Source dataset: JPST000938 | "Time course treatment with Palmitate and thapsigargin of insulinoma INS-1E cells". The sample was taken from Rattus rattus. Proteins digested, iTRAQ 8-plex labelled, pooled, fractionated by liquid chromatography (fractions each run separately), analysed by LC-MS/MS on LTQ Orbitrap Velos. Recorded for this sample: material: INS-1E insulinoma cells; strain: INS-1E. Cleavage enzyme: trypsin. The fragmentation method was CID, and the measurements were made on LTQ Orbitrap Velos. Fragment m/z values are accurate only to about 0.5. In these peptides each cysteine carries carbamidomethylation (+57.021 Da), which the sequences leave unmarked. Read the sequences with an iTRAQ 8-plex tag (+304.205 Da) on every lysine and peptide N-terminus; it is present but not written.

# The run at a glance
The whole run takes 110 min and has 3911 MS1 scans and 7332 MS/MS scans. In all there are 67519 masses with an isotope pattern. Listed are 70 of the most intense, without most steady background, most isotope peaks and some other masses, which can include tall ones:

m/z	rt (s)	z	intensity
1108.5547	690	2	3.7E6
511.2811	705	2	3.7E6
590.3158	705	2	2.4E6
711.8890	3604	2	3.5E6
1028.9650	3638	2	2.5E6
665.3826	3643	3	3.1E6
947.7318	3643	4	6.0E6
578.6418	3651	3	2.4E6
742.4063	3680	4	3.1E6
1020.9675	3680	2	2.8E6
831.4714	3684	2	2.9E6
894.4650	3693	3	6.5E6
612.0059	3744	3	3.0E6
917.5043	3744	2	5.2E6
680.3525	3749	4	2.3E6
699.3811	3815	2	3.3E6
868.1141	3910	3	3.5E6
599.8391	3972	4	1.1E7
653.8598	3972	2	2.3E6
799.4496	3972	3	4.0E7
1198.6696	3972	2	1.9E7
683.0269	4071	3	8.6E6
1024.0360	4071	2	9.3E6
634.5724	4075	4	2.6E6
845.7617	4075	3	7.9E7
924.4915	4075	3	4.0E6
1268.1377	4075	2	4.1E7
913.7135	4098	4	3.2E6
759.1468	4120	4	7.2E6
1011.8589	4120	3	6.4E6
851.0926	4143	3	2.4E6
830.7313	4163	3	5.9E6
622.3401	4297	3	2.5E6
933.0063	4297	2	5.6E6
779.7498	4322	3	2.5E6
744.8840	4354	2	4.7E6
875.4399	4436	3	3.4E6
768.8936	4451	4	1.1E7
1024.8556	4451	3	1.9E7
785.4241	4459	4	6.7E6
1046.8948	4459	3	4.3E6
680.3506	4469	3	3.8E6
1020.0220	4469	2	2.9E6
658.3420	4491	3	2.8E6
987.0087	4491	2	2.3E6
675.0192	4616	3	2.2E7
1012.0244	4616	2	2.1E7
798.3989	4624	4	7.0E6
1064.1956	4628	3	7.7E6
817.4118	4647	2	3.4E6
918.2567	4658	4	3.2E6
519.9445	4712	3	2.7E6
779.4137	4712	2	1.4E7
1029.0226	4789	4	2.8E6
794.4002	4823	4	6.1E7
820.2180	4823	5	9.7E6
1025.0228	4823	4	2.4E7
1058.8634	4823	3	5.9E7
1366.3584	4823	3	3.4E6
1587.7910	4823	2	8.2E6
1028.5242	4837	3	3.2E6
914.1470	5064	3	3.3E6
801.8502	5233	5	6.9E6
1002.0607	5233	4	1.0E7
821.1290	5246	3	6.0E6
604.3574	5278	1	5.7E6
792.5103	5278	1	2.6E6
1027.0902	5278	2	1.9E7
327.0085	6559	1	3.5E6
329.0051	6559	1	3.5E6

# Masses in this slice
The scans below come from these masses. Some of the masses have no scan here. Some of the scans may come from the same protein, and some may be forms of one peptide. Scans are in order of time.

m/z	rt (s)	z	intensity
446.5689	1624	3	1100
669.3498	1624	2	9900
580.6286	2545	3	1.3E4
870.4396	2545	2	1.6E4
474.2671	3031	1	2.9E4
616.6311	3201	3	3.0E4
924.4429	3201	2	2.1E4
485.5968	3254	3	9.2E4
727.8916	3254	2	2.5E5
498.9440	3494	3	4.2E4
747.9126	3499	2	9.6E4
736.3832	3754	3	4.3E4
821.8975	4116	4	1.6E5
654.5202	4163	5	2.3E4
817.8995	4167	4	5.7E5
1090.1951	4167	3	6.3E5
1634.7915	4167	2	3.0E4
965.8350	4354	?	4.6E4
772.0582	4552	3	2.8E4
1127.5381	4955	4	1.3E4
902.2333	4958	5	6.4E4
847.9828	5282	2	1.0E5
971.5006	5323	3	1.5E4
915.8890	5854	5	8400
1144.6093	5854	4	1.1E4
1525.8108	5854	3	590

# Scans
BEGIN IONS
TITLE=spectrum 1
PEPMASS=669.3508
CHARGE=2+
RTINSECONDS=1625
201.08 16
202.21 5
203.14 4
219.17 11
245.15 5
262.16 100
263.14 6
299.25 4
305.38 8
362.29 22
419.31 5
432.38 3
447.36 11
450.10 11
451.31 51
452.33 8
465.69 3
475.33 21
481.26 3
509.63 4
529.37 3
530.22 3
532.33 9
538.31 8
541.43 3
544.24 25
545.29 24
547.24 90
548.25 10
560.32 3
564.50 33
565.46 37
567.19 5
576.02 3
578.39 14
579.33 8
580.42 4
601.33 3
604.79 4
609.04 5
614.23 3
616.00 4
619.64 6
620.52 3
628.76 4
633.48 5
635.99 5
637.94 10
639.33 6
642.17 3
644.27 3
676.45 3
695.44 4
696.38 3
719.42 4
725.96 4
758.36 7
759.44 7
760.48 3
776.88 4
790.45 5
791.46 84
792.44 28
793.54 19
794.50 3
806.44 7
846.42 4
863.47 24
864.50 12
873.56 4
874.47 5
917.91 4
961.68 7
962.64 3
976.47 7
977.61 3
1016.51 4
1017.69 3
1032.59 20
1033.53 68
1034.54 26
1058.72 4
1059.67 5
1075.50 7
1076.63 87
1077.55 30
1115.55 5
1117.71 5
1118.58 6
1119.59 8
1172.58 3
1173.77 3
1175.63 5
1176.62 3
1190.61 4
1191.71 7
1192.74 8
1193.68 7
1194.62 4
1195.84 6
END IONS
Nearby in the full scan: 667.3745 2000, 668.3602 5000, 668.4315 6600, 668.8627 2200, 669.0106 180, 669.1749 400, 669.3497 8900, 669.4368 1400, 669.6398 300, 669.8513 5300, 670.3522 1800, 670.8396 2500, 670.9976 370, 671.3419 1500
Best match: GLGSGDGLDSR
ID confidence: firm
Other possibilities: none
Source protein: E3 ubiquitin-protein ligase RNF34 (Rnf34, Q6AYH3, Rattus norvegicus)
Fragment assignments: 262.16: y2 | 547.24: y5 | 719.42: y7 | 806.44: y8 | 863.47: y9 | 976.47: y10 | 362.29: b1 | 475.33: b2 | 532.33: b3 | 676.45: b5 | 791.46: b6 | 961.68: b8 | 1076.63: b9 | 245.15: y2-NH3 | 529.37: y5-H2O | 644.27: y6-H2O | 846.42: y9-NH3 | 601.33: b4-H2O | 447.36: a2 | 548.25: y5 13C | 792.44: b6 13C | 864.50: y9 13C | 962.64: b8 13C | 977.61: y10 13C | 1077.55: b9 13C

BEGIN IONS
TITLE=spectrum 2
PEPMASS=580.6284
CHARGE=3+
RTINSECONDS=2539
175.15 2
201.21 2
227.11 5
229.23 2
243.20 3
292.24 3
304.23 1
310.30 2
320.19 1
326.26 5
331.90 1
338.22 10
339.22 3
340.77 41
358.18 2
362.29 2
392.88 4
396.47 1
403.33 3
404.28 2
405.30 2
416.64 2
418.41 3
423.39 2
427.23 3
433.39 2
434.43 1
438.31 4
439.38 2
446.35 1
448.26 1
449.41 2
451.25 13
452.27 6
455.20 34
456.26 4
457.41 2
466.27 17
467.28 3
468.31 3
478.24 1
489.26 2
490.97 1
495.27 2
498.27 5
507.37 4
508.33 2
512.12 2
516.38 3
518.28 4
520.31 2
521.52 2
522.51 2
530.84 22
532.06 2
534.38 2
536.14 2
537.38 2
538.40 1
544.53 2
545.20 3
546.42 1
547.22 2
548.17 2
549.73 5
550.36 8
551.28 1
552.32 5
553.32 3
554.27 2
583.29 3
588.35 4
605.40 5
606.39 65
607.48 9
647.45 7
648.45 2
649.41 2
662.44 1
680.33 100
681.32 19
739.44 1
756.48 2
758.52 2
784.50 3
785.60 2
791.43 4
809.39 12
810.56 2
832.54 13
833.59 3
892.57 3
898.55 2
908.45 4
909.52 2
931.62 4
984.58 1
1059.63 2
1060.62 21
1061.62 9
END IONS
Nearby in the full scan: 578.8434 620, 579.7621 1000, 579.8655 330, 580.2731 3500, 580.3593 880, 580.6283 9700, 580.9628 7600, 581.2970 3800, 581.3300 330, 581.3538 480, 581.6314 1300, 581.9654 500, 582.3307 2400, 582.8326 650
Best match: TTVPEVEPPQDSH
ID confidence: firm
Other possibilities: none
Source protein: Peripherin (Prph, P21807, Rattus norvegicus)
Fragment assignments: 243.20: y2 | 358.18: y3 | 583.29: y5 | 680.33: y6 | 340.77: y6^2 | 809.39: y7 | 908.45: y8 | 455.20: y8^2 | 507.37: b2 | 606.39: b3 | 832.54: b5 | 931.62: b6 | 466.27: b6^2 | 1060.62: b7 | 530.84: b7^2 | 468.31: y4-H2O | 508.33: b2 13C | 607.48: b3 13C | 681.32: y6 13C | 810.56: y7 13C | 833.59: b5 13C | 909.52: y8 13C | 1061.62: b7 13C

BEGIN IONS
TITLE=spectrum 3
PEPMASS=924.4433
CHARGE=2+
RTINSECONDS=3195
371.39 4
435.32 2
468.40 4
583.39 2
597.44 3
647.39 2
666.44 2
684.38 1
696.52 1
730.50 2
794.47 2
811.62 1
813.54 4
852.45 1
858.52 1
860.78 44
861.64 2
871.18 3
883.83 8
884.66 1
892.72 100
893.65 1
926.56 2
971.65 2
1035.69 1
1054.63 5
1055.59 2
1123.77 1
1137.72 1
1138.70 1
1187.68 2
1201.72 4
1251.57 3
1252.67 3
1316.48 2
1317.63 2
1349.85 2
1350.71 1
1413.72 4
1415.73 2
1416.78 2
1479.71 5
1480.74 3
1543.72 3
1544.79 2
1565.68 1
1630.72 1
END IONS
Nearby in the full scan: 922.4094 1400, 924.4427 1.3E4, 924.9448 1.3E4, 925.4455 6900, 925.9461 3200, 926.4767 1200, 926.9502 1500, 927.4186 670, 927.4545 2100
Best match: YESELQM[+15.9949]PDIM[+15.9949]R
ID confidence: good
Other possibilities: none
Source protein: N-alpha-acetyltransferase 30 (Naa30, D3ZWS6, Rattus norvegicus)
Fragment assignments: 435.32: y3 | 647.39: y5 | 794.47: y6 | 1251.57: y10 | 468.40: b1 | 597.44: b2 | 813.54: b4 | 926.56: b5 | 1054.63: b6 | 1201.72: b7 | 1413.72: b9 | 666.44: b3-H2O | 1055.59: b6 13C

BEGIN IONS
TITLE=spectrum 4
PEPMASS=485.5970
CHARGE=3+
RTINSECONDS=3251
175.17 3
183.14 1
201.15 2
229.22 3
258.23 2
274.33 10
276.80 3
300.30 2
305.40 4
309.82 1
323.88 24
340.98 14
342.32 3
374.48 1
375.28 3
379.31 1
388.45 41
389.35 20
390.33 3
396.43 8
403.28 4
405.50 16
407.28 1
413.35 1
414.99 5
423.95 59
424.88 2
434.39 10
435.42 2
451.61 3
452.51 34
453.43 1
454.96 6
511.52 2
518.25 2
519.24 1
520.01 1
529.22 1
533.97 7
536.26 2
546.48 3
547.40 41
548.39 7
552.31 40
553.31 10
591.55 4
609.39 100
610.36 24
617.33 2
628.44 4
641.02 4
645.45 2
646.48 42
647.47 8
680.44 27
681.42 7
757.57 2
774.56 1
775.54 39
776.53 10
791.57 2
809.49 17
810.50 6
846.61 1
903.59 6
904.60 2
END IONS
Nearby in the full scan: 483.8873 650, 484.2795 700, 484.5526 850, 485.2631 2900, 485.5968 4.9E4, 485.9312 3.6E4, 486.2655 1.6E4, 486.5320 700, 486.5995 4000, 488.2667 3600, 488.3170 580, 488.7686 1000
Best match: ELVEAGYDVR
ID confidence: firm
Other possibilities: none
Source protein: Palmitoyltransferase ZDHHC17 (Zdhhc17, E9PTT0, Rattus norvegicus)
Fragment assignments: 175.17: y1 | 274.33: y2 | 389.35: y3 | 552.31: y4 | 276.80: y4^2 | 609.39: y5 | 305.40: y5^2 | 680.44: y6 | 340.98: y6^2 | 809.49: y7 | 405.50: y7^2 | 454.96: y8^2 | 511.52: y9^2 | 434.39: b1 | 547.40: b2 | 646.48: b3 | 323.88: b3^2 | 775.54: b4 | 388.45: b4^2 | 846.61: b5 | 423.95: b5^2 | 903.59: b6 | 452.51: b6^2 | 533.97: b7^2 | 591.55: b8^2 | 641.02: b9^2 | 396.43: y7-H2O^2 | 628.44: b3-H2O | 414.99: b5-H2O^2 | 390.33: y3 13C | 435.42: b1 13C | 548.39: b2 13C | 553.31: y4 13C | 610.36: y5 13C | 647.47: b3 13C | 681.42: y6 13C | 776.53: b4 13C | 810.50: y7 13C | 904.60: b6 13C

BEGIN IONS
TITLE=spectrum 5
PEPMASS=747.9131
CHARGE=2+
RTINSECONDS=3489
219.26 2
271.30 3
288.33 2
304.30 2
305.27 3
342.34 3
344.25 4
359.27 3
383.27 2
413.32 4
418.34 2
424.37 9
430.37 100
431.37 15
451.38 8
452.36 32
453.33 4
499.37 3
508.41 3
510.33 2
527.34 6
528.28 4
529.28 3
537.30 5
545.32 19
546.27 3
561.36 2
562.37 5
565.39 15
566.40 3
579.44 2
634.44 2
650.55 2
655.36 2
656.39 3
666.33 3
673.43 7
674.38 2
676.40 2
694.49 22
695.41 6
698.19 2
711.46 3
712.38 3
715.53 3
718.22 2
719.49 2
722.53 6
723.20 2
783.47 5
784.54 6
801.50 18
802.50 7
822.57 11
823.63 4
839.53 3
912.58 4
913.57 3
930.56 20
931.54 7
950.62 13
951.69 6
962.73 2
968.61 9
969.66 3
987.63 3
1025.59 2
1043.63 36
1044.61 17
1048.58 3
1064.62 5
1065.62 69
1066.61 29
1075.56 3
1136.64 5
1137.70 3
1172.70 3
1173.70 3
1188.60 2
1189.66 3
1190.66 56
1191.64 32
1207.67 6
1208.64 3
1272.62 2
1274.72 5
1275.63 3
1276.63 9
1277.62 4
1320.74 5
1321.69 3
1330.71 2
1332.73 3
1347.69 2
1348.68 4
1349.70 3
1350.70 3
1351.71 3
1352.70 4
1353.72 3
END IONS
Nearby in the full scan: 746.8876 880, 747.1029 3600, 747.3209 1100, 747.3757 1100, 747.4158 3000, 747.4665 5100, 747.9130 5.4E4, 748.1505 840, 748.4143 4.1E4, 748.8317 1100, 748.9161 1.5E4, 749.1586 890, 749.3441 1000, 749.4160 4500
Best match: FLEQQN[+0.9840]AALR
ID confidence: firm
Other possibilities: none
Source protein: Peripherin (Prph, P21807, Rattus norvegicus)
Fragment assignments: 288.33: y2 | 359.27: y3 | 430.37: y4 | 545.32: y5 | 673.43: y6 | 801.50: y7 | 930.56: y8 | 1043.63: y9 | 452.36: b1 | 565.39: b2 | 694.49: b3 | 822.57: b4 | 950.62: b5 | 1065.62: b6 | 1136.64: b7 | 1207.67: b8 | 1320.74: b9 | 271.30: y2-NH3 | 342.34: y3-NH3 | 413.32: y4-NH3 | 527.34: y5-H2O | 656.39: y6-NH3 | 783.47: y7-H2O | 784.54: y7-NH3 | 912.58: y8-H2O | 1025.59: y9-H2O | 1048.58: b6-NH3 | 1189.66: b8-H2O | 1190.66: b8-NH3 | 424.37: a1 | 431.37: y4 13C | 453.33: b1 13C | 546.27: y5 13C | 566.40: b2 13C | 674.38: y6 13C | 695.41: b3 13C | 802.50: y7 13C | 823.63: b4 13C | 931.54: y8 13C | 951.69: b5 13C | 1044.61: y9 13C | 1066.61: b6 13C | 1137.70: b7 13C | 1191.64: b8-NH3 13C | 1208.64: b8 13C | 1321.69: b9 13C

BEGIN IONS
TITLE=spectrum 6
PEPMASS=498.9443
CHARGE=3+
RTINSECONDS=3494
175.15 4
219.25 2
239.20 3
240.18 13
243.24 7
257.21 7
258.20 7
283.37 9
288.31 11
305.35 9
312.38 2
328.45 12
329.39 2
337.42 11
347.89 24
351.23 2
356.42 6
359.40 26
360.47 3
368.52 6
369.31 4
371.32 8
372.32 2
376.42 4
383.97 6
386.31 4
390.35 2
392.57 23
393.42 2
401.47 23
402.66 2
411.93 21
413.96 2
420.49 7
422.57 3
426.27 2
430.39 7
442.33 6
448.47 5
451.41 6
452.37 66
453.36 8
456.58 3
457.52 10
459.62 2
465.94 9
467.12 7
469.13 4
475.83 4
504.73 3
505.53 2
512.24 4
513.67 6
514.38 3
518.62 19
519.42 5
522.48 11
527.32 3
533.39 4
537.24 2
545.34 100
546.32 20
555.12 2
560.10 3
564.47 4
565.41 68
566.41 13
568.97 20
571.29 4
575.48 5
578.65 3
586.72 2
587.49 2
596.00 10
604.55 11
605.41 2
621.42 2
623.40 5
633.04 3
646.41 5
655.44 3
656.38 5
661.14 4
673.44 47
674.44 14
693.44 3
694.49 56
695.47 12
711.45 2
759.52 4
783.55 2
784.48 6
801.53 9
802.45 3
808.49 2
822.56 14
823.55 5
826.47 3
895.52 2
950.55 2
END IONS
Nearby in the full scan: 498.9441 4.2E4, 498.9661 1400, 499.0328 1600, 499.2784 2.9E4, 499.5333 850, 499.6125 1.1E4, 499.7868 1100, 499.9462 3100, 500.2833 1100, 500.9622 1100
The same neutral mass as scan 5, in a different charge state and at about the same time. Recurring here: scan 5's b4, b5, y2, y3, y4, y5, y6 and y7.
Best match: FLEQQN[+0.9840]AALR
ID confidence: firm
Other possibilities: none
Source protein: Peripherin (Prph, P21807, Rattus norvegicus)
Fragment assignments: 175.15: y1 | 288.31: y2 | 359.40: y3 | 430.39: y4 | 545.34: y5 | 673.44: y6 | 337.42: y6^2 | 801.53: y7 | 401.47: y7^2 | 465.94: y8^2 | 522.48: y9^2 | 452.37: b1 | 565.41: b2 | 283.37: b2^2 | 694.49: b3 | 347.89: b3^2 | 822.56: b4 | 411.93: b4^2 | 950.55: b5 | 568.97: b7^2 | 604.55: b8^2 | 360.47: y3 13C | 453.36: b1 13C | 546.32: y5 13C | 566.41: b2 13C | 674.44: y6 13C | 695.47: b3 13C | 802.45: y7 13C | 823.55: b4 13C

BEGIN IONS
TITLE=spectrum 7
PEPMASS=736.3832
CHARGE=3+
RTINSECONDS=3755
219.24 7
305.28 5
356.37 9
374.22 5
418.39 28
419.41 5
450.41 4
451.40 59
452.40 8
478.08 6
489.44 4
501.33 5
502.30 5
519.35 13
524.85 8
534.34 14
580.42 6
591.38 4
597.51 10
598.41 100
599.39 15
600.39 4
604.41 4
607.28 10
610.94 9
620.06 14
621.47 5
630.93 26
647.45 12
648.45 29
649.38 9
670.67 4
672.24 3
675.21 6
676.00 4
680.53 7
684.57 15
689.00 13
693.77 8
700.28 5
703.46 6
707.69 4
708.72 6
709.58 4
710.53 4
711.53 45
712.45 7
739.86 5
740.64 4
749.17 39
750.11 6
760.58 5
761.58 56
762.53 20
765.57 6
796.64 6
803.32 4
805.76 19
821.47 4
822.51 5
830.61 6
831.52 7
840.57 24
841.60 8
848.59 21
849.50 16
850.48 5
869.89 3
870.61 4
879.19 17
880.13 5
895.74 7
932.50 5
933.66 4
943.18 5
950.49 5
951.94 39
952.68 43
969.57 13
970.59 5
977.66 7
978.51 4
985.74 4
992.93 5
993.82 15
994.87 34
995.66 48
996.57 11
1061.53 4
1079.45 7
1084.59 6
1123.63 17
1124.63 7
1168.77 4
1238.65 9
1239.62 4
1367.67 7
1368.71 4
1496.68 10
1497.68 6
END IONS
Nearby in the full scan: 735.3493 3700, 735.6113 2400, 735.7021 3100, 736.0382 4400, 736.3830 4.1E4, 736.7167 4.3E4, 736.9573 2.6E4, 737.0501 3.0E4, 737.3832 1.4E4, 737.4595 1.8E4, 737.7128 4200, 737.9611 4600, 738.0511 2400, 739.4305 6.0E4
Best match: LTELSM[+15.9949]QDEELM[+15.9949]K
ID confidence: firm
Other possibilities: none
Source protein: Mitochondrial import inner membrane translocase subunit Tim10 (Timm10, P62074, Rattus norvegicus)
Fragment assignments: 451.40: y1 | 598.41: y2 | 711.53: y3 | 356.37: y3^2 | 840.57: y4 | 969.57: y5 | 1084.59: y6 | 607.28: y7^2 | 680.53: y8^2 | 895.74: y12^2 | 418.39: b1 | 519.35: b2 | 648.45: b3 | 761.58: b4 | 848.59: b5 | 995.66: b6 | 1123.63: b7 | 1238.65: b8 | 620.06: b8^2 | 1367.67: b9 | 684.57: b9^2 | 1496.68: b10 | 749.17: b10^2 | 805.76: b11^2 | 879.19: b12^2 | 580.42: y2-H2O | 822.51: y4-H2O | 830.61: b5-H2O | 610.94: b8-H2O^2 | 419.41: b1 13C | 452.40: y1 13C | 599.39: y2 13C | 649.38: b3 13C | 712.45: y3 13C | 762.53: b4 13C | 841.60: y4 13C | 970.59: y5 13C | 996.57: b6 13C | 1124.63: b7 13C | 1239.62: b8 13C | 1368.71: b9 13C | 1497.68: b10 13C

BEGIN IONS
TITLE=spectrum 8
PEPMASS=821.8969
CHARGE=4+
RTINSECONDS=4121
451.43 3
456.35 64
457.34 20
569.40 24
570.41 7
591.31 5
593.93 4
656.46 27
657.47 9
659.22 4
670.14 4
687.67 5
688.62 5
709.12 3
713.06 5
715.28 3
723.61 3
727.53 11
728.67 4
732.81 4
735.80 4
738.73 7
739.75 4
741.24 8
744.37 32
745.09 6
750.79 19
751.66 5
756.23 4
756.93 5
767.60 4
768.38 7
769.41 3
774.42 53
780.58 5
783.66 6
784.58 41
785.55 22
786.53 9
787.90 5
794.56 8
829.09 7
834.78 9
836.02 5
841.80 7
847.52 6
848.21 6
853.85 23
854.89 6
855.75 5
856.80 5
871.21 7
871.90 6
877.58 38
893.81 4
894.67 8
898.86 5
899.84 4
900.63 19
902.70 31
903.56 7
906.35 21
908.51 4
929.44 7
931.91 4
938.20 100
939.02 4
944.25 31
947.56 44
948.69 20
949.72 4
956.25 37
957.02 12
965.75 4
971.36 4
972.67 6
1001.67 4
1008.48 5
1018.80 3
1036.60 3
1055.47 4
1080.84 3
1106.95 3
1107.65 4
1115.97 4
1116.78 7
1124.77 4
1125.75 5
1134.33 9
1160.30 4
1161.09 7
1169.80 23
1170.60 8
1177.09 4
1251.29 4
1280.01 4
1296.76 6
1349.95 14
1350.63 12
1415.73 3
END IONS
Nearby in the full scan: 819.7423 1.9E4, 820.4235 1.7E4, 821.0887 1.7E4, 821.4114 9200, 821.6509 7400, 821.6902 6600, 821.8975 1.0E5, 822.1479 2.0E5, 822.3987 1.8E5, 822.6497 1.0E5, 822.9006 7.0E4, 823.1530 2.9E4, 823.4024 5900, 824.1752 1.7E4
Best match: ETEAH[+15.9949]VCFEGLDSDPTGTAYGASIPLAR
ID confidence: tentative
Other possibilities: none
Source protein: Sulfite oxidase, mitochondrial (Suox, Q07116, Rattus norvegicus), if the peptide is right
Fragment assignments: 456.35: y4 | 569.40: y5 | 656.46: y6 | 727.53: y7 | 784.58: y8 | 947.56: y9 | 902.70: y18^2 | 741.24: b10^2 | 956.25: b14^2 | 1134.33: b18^2 | 1169.80: b19^2 | 457.34: y4 13C | 570.41: y5 13C | 657.47: y6 13C | 728.67: y7 13C | 785.55: y8 13C | 948.69: y9 13C

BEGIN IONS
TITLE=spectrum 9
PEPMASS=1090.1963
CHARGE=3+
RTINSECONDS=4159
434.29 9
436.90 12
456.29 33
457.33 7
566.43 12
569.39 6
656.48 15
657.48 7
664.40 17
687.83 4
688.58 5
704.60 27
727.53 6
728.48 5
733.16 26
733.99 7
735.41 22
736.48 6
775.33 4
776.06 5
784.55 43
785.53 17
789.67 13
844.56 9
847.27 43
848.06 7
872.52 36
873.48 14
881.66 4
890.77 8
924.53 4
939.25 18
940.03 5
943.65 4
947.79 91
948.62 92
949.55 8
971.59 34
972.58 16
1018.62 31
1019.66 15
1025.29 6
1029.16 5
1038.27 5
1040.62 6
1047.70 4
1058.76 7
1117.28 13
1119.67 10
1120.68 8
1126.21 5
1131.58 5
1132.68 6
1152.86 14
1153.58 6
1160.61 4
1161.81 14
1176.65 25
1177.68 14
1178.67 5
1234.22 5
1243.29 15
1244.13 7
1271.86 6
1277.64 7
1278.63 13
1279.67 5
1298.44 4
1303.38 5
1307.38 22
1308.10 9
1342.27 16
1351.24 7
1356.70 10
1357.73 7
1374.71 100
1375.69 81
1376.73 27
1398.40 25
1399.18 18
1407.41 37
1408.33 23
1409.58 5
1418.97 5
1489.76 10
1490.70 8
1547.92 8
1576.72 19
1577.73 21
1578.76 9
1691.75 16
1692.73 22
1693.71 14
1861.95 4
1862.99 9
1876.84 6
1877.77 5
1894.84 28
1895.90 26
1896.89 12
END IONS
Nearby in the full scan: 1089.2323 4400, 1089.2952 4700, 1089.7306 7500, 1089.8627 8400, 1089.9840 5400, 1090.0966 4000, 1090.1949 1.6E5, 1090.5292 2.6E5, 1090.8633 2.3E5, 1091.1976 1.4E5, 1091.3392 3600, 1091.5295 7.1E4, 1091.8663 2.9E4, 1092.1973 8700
Best match: ETEAHVCFEGLDSDPTGTAYGASIPLAR
ID confidence: firm
Other possibilities: none
Source protein: Sulfite oxidase, mitochondrial (Suox, Q07116, Rattus norvegicus)
Fragment assignments: 456.29: y4 | 569.39: y5 | 656.48: y6 | 727.53: y7 | 784.55: y8 | 1018.62: y10 | 1119.67: y11 | 1176.65: y12 | 1277.64: y13 | 1374.71: y14 | 687.83: y14^2 | 1489.76: y15 | 1576.72: y16 | 1691.75: y17 | 1861.95: y19 | 1303.38: y25^2 | 434.29: b1 | 664.40: b3 | 735.41: b4 | 872.52: b5 | 436.90: b5^2 | 971.59: b6 | 1131.58: b7 | 566.43: b7^2 | 1278.63: b8 | 704.60: b9^2 | 733.16: b10^2 | 1577.73: b11 | 1692.73: b12 | 847.27: b12^2 | 890.77: b13^2 | 1894.84: b14 | 1126.21: b18^2 | 1161.81: b19^2 | 1243.29: b20^2 | 1271.86: b21^2 | 1307.38: b22^2 | 1407.41: b24^2 | 1547.92: b27^2 | 1356.70: y14-H2O | 1876.84: b14-H2O | 1117.28: b18-H2O^2 | 1234.22: b20-H2O^2 | 1398.40: b24-H2O^2 | 947.79: b14^2 or y9 | 457.33: y4 13C | 657.48: y6 13C | 736.48: b4 13C | 785.53: y8 13C | 873.48: b5 13C | 972.58: b6 13C | 1019.66: y10 13C | 1120.68: y11 13C | 1177.68: y12 13C | 1279.67: b8 13C | 1375.69: y14 13C | 1490.70: y15 13C | 1578.76: b11 13C | 1693.71: b12 13C | 1877.77: b14-H2O 13C | 1895.90: b14 13C

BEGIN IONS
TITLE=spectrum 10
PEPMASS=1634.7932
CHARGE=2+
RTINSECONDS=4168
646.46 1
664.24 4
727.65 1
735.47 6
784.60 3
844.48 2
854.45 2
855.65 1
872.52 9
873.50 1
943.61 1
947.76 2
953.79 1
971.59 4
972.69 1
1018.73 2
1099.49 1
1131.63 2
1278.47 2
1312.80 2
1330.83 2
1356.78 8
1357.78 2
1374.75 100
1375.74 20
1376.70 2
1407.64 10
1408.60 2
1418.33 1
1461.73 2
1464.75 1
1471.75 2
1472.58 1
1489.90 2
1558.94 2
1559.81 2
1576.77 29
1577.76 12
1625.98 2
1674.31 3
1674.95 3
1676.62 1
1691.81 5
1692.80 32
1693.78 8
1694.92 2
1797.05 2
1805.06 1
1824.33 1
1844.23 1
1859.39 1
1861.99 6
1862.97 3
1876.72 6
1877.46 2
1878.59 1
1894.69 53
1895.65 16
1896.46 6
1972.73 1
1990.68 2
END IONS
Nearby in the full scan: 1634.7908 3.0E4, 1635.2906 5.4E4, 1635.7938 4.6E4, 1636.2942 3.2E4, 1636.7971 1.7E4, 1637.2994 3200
Same neutral mass as scan 9, in a different charge state and at about the same time. Shared peaks include scan 9's b11, b12, b14, y8, y14, y16, y17 and y19.
Best match: ETEAHVCFEGLDSDPTGTAYGASIPLAR
ID confidence: firm
Other possibilities: none
Source protein: Sulfite oxidase, mitochondrial (Suox, Q07116, Rattus norvegicus)
Fragment assignments: 784.60: y8 | 1374.75: y14 | 1576.77: y16 | 1691.81: y17 | 1861.99: y19 | 664.24: b3 | 735.47: b4 | 872.52: b5 | 971.59: b6 | 1407.64: b9 | 1577.76: b11 | 1692.80: b12 | 1894.69: b14 | 1356.78: y14-H2O | 1471.75: y15-H2O | 1558.94: y16-H2O | 854.45: b5-H2O | 1876.72: b14-H2O | 873.50: b5 13C | 972.69: b6 13C | 1375.74: y14 13C | 1408.60: b9 13C | 1472.58: y15-H2O 13C | 1693.78: b12 13C | 1862.97: y19 13C | 1895.65: b14 13C

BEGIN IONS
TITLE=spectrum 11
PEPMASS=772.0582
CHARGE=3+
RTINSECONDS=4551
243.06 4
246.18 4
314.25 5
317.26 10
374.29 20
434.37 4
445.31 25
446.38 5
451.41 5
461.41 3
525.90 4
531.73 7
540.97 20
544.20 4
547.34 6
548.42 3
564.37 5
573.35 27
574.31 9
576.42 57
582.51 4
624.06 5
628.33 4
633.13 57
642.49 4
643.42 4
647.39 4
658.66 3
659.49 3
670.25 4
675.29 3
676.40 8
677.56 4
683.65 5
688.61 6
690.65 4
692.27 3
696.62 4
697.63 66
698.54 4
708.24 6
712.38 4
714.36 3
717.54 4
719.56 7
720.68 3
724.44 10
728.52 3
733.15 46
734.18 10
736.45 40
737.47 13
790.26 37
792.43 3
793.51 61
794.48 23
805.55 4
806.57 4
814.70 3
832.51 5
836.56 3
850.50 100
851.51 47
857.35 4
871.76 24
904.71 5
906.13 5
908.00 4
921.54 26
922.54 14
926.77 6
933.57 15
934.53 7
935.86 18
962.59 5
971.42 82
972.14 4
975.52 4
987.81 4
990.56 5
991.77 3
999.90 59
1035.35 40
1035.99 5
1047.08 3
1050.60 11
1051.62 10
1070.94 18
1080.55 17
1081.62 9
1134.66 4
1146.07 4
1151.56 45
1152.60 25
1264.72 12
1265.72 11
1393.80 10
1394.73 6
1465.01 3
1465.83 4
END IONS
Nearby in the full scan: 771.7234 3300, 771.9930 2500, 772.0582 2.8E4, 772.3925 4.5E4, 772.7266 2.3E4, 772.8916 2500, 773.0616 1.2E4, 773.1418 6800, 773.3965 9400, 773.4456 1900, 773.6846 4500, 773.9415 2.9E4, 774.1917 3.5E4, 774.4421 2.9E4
Best match: ELEEQFALEAGGYQAGAAR
ID confidence: firm
Other possibilities: none
Source protein: Peripherin (Prph, P21807, Rattus norvegicus)
Fragment assignments: 246.18: y2 | 317.26: y3 | 374.29: y4 | 445.31: y5 | 573.35: y6 | 736.45: y7 | 793.51: y8 | 850.50: y9 | 921.54: y10 | 461.41: y10^2 | 1050.60: y11 | 525.90: y11^2 | 582.51: y12^2 | 434.37: b1 | 547.34: b2 | 676.40: b3 | 805.55: b4 | 933.57: b5 | 1080.55: b6 | 540.97: b6^2 | 1151.56: b7 | 576.42: b7^2 | 1264.72: b8 | 633.13: b8^2 | 1393.80: b9 | 697.63: b9^2 | 733.15: b10^2 | 790.26: b12^2 | 871.76: b13^2 | 935.86: b14^2 | 971.42: b15^2 | 999.90: b16^2 | 1035.35: b17^2 | 1070.94: b18^2 | 1134.66: b7-NH3 | 446.38: y5 13C | 574.31: y6 13C | 677.56: b3 13C | 737.47: y7 13C | 794.48: y8 13C | 851.51: y9 13C | 922.54: y10 13C | 934.53: b5 13C | 1081.62: b6 13C | 1152.60: b7 13C | 1265.72: b8 13C | 1394.73: b9 13C

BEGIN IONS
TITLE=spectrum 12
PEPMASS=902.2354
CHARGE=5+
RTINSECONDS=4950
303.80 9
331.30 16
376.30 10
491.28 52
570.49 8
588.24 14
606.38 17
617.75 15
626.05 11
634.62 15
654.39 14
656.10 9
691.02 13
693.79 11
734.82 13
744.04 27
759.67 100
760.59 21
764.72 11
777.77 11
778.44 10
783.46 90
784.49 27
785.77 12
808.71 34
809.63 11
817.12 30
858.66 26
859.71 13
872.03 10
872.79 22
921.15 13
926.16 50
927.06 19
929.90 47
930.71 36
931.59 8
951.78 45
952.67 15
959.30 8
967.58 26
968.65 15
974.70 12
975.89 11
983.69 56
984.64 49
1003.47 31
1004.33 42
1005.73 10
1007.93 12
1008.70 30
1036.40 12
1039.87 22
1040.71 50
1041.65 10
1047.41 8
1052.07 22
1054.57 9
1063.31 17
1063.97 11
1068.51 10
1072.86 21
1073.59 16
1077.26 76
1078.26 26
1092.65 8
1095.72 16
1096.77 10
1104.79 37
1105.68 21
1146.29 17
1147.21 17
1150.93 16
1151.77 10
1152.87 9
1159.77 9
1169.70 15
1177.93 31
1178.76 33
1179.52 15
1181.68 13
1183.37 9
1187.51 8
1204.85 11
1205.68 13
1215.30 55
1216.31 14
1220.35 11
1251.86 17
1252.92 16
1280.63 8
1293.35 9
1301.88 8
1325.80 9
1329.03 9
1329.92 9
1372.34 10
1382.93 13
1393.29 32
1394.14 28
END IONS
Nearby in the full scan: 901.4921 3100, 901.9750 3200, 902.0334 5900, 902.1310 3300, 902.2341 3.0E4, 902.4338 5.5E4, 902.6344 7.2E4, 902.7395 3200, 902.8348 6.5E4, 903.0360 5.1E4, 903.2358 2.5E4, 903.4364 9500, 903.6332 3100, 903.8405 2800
Best match: ADYEIASKEQDFFFELDAM[+15.9949]DHLQSFIADCDRR
ID confidence: firm
Other possibilities: none
Source protein: RNA-binding protein Luc7-like (Luc7l2, B2RYP6, Rattus norvegicus)
Fragment assignments: 331.30: y2 | 606.38: y4 | 303.80: y4^2 | 691.02: y11^2 | 759.67: y12^2 | 817.12: y13^2 | 926.16: y15^2 | 983.69: y16^2 | 1039.87: y17^2 | 1104.79: y18^2 | 1177.93: y19^2 | 1251.86: y20^2 | 1382.93: y22^2 | 376.30: b1 | 491.28: b2 | 654.39: b3 | 783.46: b4 | 967.58: b6 | 1054.57: b7 | 744.04: b8^2 | 808.71: b9^2 | 929.90: b11^2 | 1003.47: b12^2 | 1077.26: b13^2 | 1215.30: b15^2 | 1393.29: b30^3 | 588.24: y4-H2O | 784.49: b4 13C | 968.65: b6 13C

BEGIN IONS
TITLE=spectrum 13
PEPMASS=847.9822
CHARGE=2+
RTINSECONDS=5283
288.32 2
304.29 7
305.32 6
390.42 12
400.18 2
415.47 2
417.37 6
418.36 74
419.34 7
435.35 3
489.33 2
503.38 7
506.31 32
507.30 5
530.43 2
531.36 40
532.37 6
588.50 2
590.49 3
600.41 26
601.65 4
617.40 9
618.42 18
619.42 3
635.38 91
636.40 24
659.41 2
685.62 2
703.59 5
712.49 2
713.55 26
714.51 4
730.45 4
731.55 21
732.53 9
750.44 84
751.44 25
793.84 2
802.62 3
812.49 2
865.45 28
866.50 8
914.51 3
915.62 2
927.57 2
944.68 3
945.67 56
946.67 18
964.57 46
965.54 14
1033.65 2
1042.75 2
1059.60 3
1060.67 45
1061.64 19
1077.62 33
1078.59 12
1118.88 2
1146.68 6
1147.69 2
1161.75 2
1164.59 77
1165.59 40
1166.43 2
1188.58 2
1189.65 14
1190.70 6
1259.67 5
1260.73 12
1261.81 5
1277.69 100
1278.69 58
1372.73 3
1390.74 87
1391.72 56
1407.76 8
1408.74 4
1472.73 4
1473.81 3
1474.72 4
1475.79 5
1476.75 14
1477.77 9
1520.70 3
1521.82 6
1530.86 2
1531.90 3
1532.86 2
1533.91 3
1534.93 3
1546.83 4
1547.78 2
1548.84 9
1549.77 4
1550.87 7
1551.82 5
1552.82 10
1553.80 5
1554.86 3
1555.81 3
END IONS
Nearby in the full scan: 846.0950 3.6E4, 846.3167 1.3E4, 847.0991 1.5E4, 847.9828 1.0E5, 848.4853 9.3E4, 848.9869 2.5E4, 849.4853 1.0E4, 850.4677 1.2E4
Best match: LLSLVDDEAFIR
ID confidence: firm
Other possibilities: none
Source protein: Glycogen phosphorylase, brain form (Pygb, P53534, Rattus norvegicus)
Fragment assignments: 288.32: y2 | 435.35: y3 | 506.31: y4 | 635.38: y5 | 750.44: y6 | 865.45: y7 | 964.57: y8 | 1077.62: y9 | 1164.59: y10 | 1277.69: y11 | 418.36: b1 | 531.36: b2 | 618.42: b3 | 731.55: b4 | 945.67: b6 | 1060.67: b7 | 1189.65: b8 | 1260.73: b9 | 1407.76: b10 | 417.37: y3-H2O | 489.33: y4-NH3 | 617.40: y5-H2O | 1059.60: y9-H2O | 1146.68: y10-H2O | 1259.67: y11-H2O | 600.41: b3-H2O | 713.55: b4-H2O | 1042.75: b7-H2O | 390.42: a1 | 503.38: a2 | 590.49: a3 | 703.59: a4 | 802.62: a5 | 419.34: b1 13C | 507.30: y4 13C | 532.37: b2 13C | 619.42: b3 13C | 636.40: y5 13C | 732.53: b4 13C | 751.44: y6 13C | 866.50: y7 13C | 946.67: b6 13C | 965.54: y8 13C | 1061.64: b7 13C | 1078.59: y9 13C | 1165.59: y10 13C | 1190.70: b8 13C | 1261.81: b9 13C | 1278.69: y11 13C | 1408.74: b10 13C

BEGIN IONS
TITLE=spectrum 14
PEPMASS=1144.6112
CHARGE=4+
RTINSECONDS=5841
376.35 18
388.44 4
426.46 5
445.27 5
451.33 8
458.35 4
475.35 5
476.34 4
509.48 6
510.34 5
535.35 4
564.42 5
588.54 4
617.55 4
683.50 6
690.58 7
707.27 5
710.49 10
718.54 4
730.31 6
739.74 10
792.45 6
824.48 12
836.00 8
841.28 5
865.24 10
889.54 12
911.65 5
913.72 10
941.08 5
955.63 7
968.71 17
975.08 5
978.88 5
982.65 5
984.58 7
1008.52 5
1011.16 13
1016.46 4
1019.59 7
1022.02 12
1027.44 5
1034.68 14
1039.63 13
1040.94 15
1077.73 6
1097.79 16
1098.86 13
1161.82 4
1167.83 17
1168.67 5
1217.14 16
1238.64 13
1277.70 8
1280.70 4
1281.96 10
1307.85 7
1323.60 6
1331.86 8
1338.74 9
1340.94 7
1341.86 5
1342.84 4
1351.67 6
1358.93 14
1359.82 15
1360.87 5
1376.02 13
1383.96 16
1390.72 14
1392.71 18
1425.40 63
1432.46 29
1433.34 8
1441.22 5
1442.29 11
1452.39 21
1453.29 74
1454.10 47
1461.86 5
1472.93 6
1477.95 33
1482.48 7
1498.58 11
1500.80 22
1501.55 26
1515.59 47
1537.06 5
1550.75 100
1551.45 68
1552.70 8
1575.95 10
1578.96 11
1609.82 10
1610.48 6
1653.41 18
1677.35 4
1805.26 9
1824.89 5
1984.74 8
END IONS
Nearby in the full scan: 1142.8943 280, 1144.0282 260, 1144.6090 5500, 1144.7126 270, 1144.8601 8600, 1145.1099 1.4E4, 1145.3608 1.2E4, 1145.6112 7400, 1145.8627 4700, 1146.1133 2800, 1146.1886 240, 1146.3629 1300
Best match: AVITSLLDQIPEM[+15.9949]FADTRETETVFAPVIQAGM[+15.9949]EALK
ID confidence: firm
Other possibilities: none
Source protein: SEC24 homolog C, COPII coat complex component (Sec24c, A0A0G2K626, Rattus norvegicus)
Fragment assignments: 451.33: y1 | 564.42: y2 | 911.65: y5 | 968.71: y6 | 1039.63: y7 | 1167.83: y8 | 1280.70: y9 | 690.58: y10^2 | 376.35: b1 | 475.35: b2 | 588.54: b3 | 889.54: b6 | 1358.93: b10 | 1161.82: b18^2 | 1550.75: b25^2 | 617.55: y3-H2O | 1432.46: b23-H2O^2 | 1168.67: y8 13C | 1359.82: b10 13C

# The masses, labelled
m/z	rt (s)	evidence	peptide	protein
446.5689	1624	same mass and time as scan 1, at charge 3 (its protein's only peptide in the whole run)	GLGSGDGLDSR	Rnf34 (rests on one peptide)
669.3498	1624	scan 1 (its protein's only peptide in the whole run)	GLGSGDGLDSR	Rnf34 (rests on one peptide)
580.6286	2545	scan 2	TTVPEVEPPQDSH	Prph
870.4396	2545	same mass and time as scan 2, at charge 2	TTVPEVEPPQDSH	Prph
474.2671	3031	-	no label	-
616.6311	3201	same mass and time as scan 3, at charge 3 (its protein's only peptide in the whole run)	YESELQM[+15.9949]PDIM[+15.9949]R	Naa30 (rests on one peptide)
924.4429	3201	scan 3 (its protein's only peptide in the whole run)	YESELQM[+15.9949]PDIM[+15.9949]R	Naa30 (rests on one peptide)
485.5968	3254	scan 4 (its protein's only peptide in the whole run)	ELVEAGYDVR	Zdhhc17 (rests on one peptide)
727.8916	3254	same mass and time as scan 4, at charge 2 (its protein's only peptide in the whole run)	ELVEAGYDVR	Zdhhc17 (rests on one peptide)
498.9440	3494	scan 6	FLEQQN[+0.9840]AALR	Prph
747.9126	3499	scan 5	FLEQQN[+0.9840]AALR	Prph
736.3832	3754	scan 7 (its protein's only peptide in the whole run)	LTELSM[+15.9949]QDEELM[+15.9949]K	Timm10 (rests on one peptide)
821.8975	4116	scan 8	ETEAH[+15.9949]VCFEGLDSDPTGTAYGASIPLAR (only a guess)	Suox, if the peptide is right
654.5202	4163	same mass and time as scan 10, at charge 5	ETEAHVCFEGLDSDPTGTAYGASIPLAR	Suox
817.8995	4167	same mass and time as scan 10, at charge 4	ETEAHVCFEGLDSDPTGTAYGASIPLAR	Suox
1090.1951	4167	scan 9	ETEAHVCFEGLDSDPTGTAYGASIPLAR	Suox
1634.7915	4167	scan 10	ETEAHVCFEGLDSDPTGTAYGASIPLAR	Suox
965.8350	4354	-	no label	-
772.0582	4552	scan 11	ELEEQFALEAGGYQAGAAR	Prph
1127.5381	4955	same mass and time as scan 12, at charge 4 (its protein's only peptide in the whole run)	ADYEIASKEQDFFFELDAM[+15.9949]DHLQSFIADCDRR	Luc7l2 (rests on one peptide)
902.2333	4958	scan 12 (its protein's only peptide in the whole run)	ADYEIASKEQDFFFELDAM[+15.9949]DHLQSFIADCDRR	Luc7l2 (rests on one peptide)
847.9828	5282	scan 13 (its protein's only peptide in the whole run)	LLSLVDDEAFIR	Pygb (rests on one peptide)
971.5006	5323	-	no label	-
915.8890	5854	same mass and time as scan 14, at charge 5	AVITSLLDQIPEM[+15.9949]FADTRETETVFAPVIQAGM[+15.9949]EALK	Sec24c
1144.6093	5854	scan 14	AVITSLLDQIPEM[+15.9949]FADTRETETVFAPVIQAGM[+15.9949]EALK	Sec24c
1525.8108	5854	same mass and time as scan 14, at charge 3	AVITSLLDQIPEM[+15.9949]FADTRETETVFAPVIQAGM[+15.9949]EALK	Sec24c

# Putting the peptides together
- Scans 2, 5, 6 and 11: 3 peptides of Peripherin (Prph, P21807, Rattus norvegicus). These scans cover residues 114-123, 339-357 and 418-430 of its 468 residues.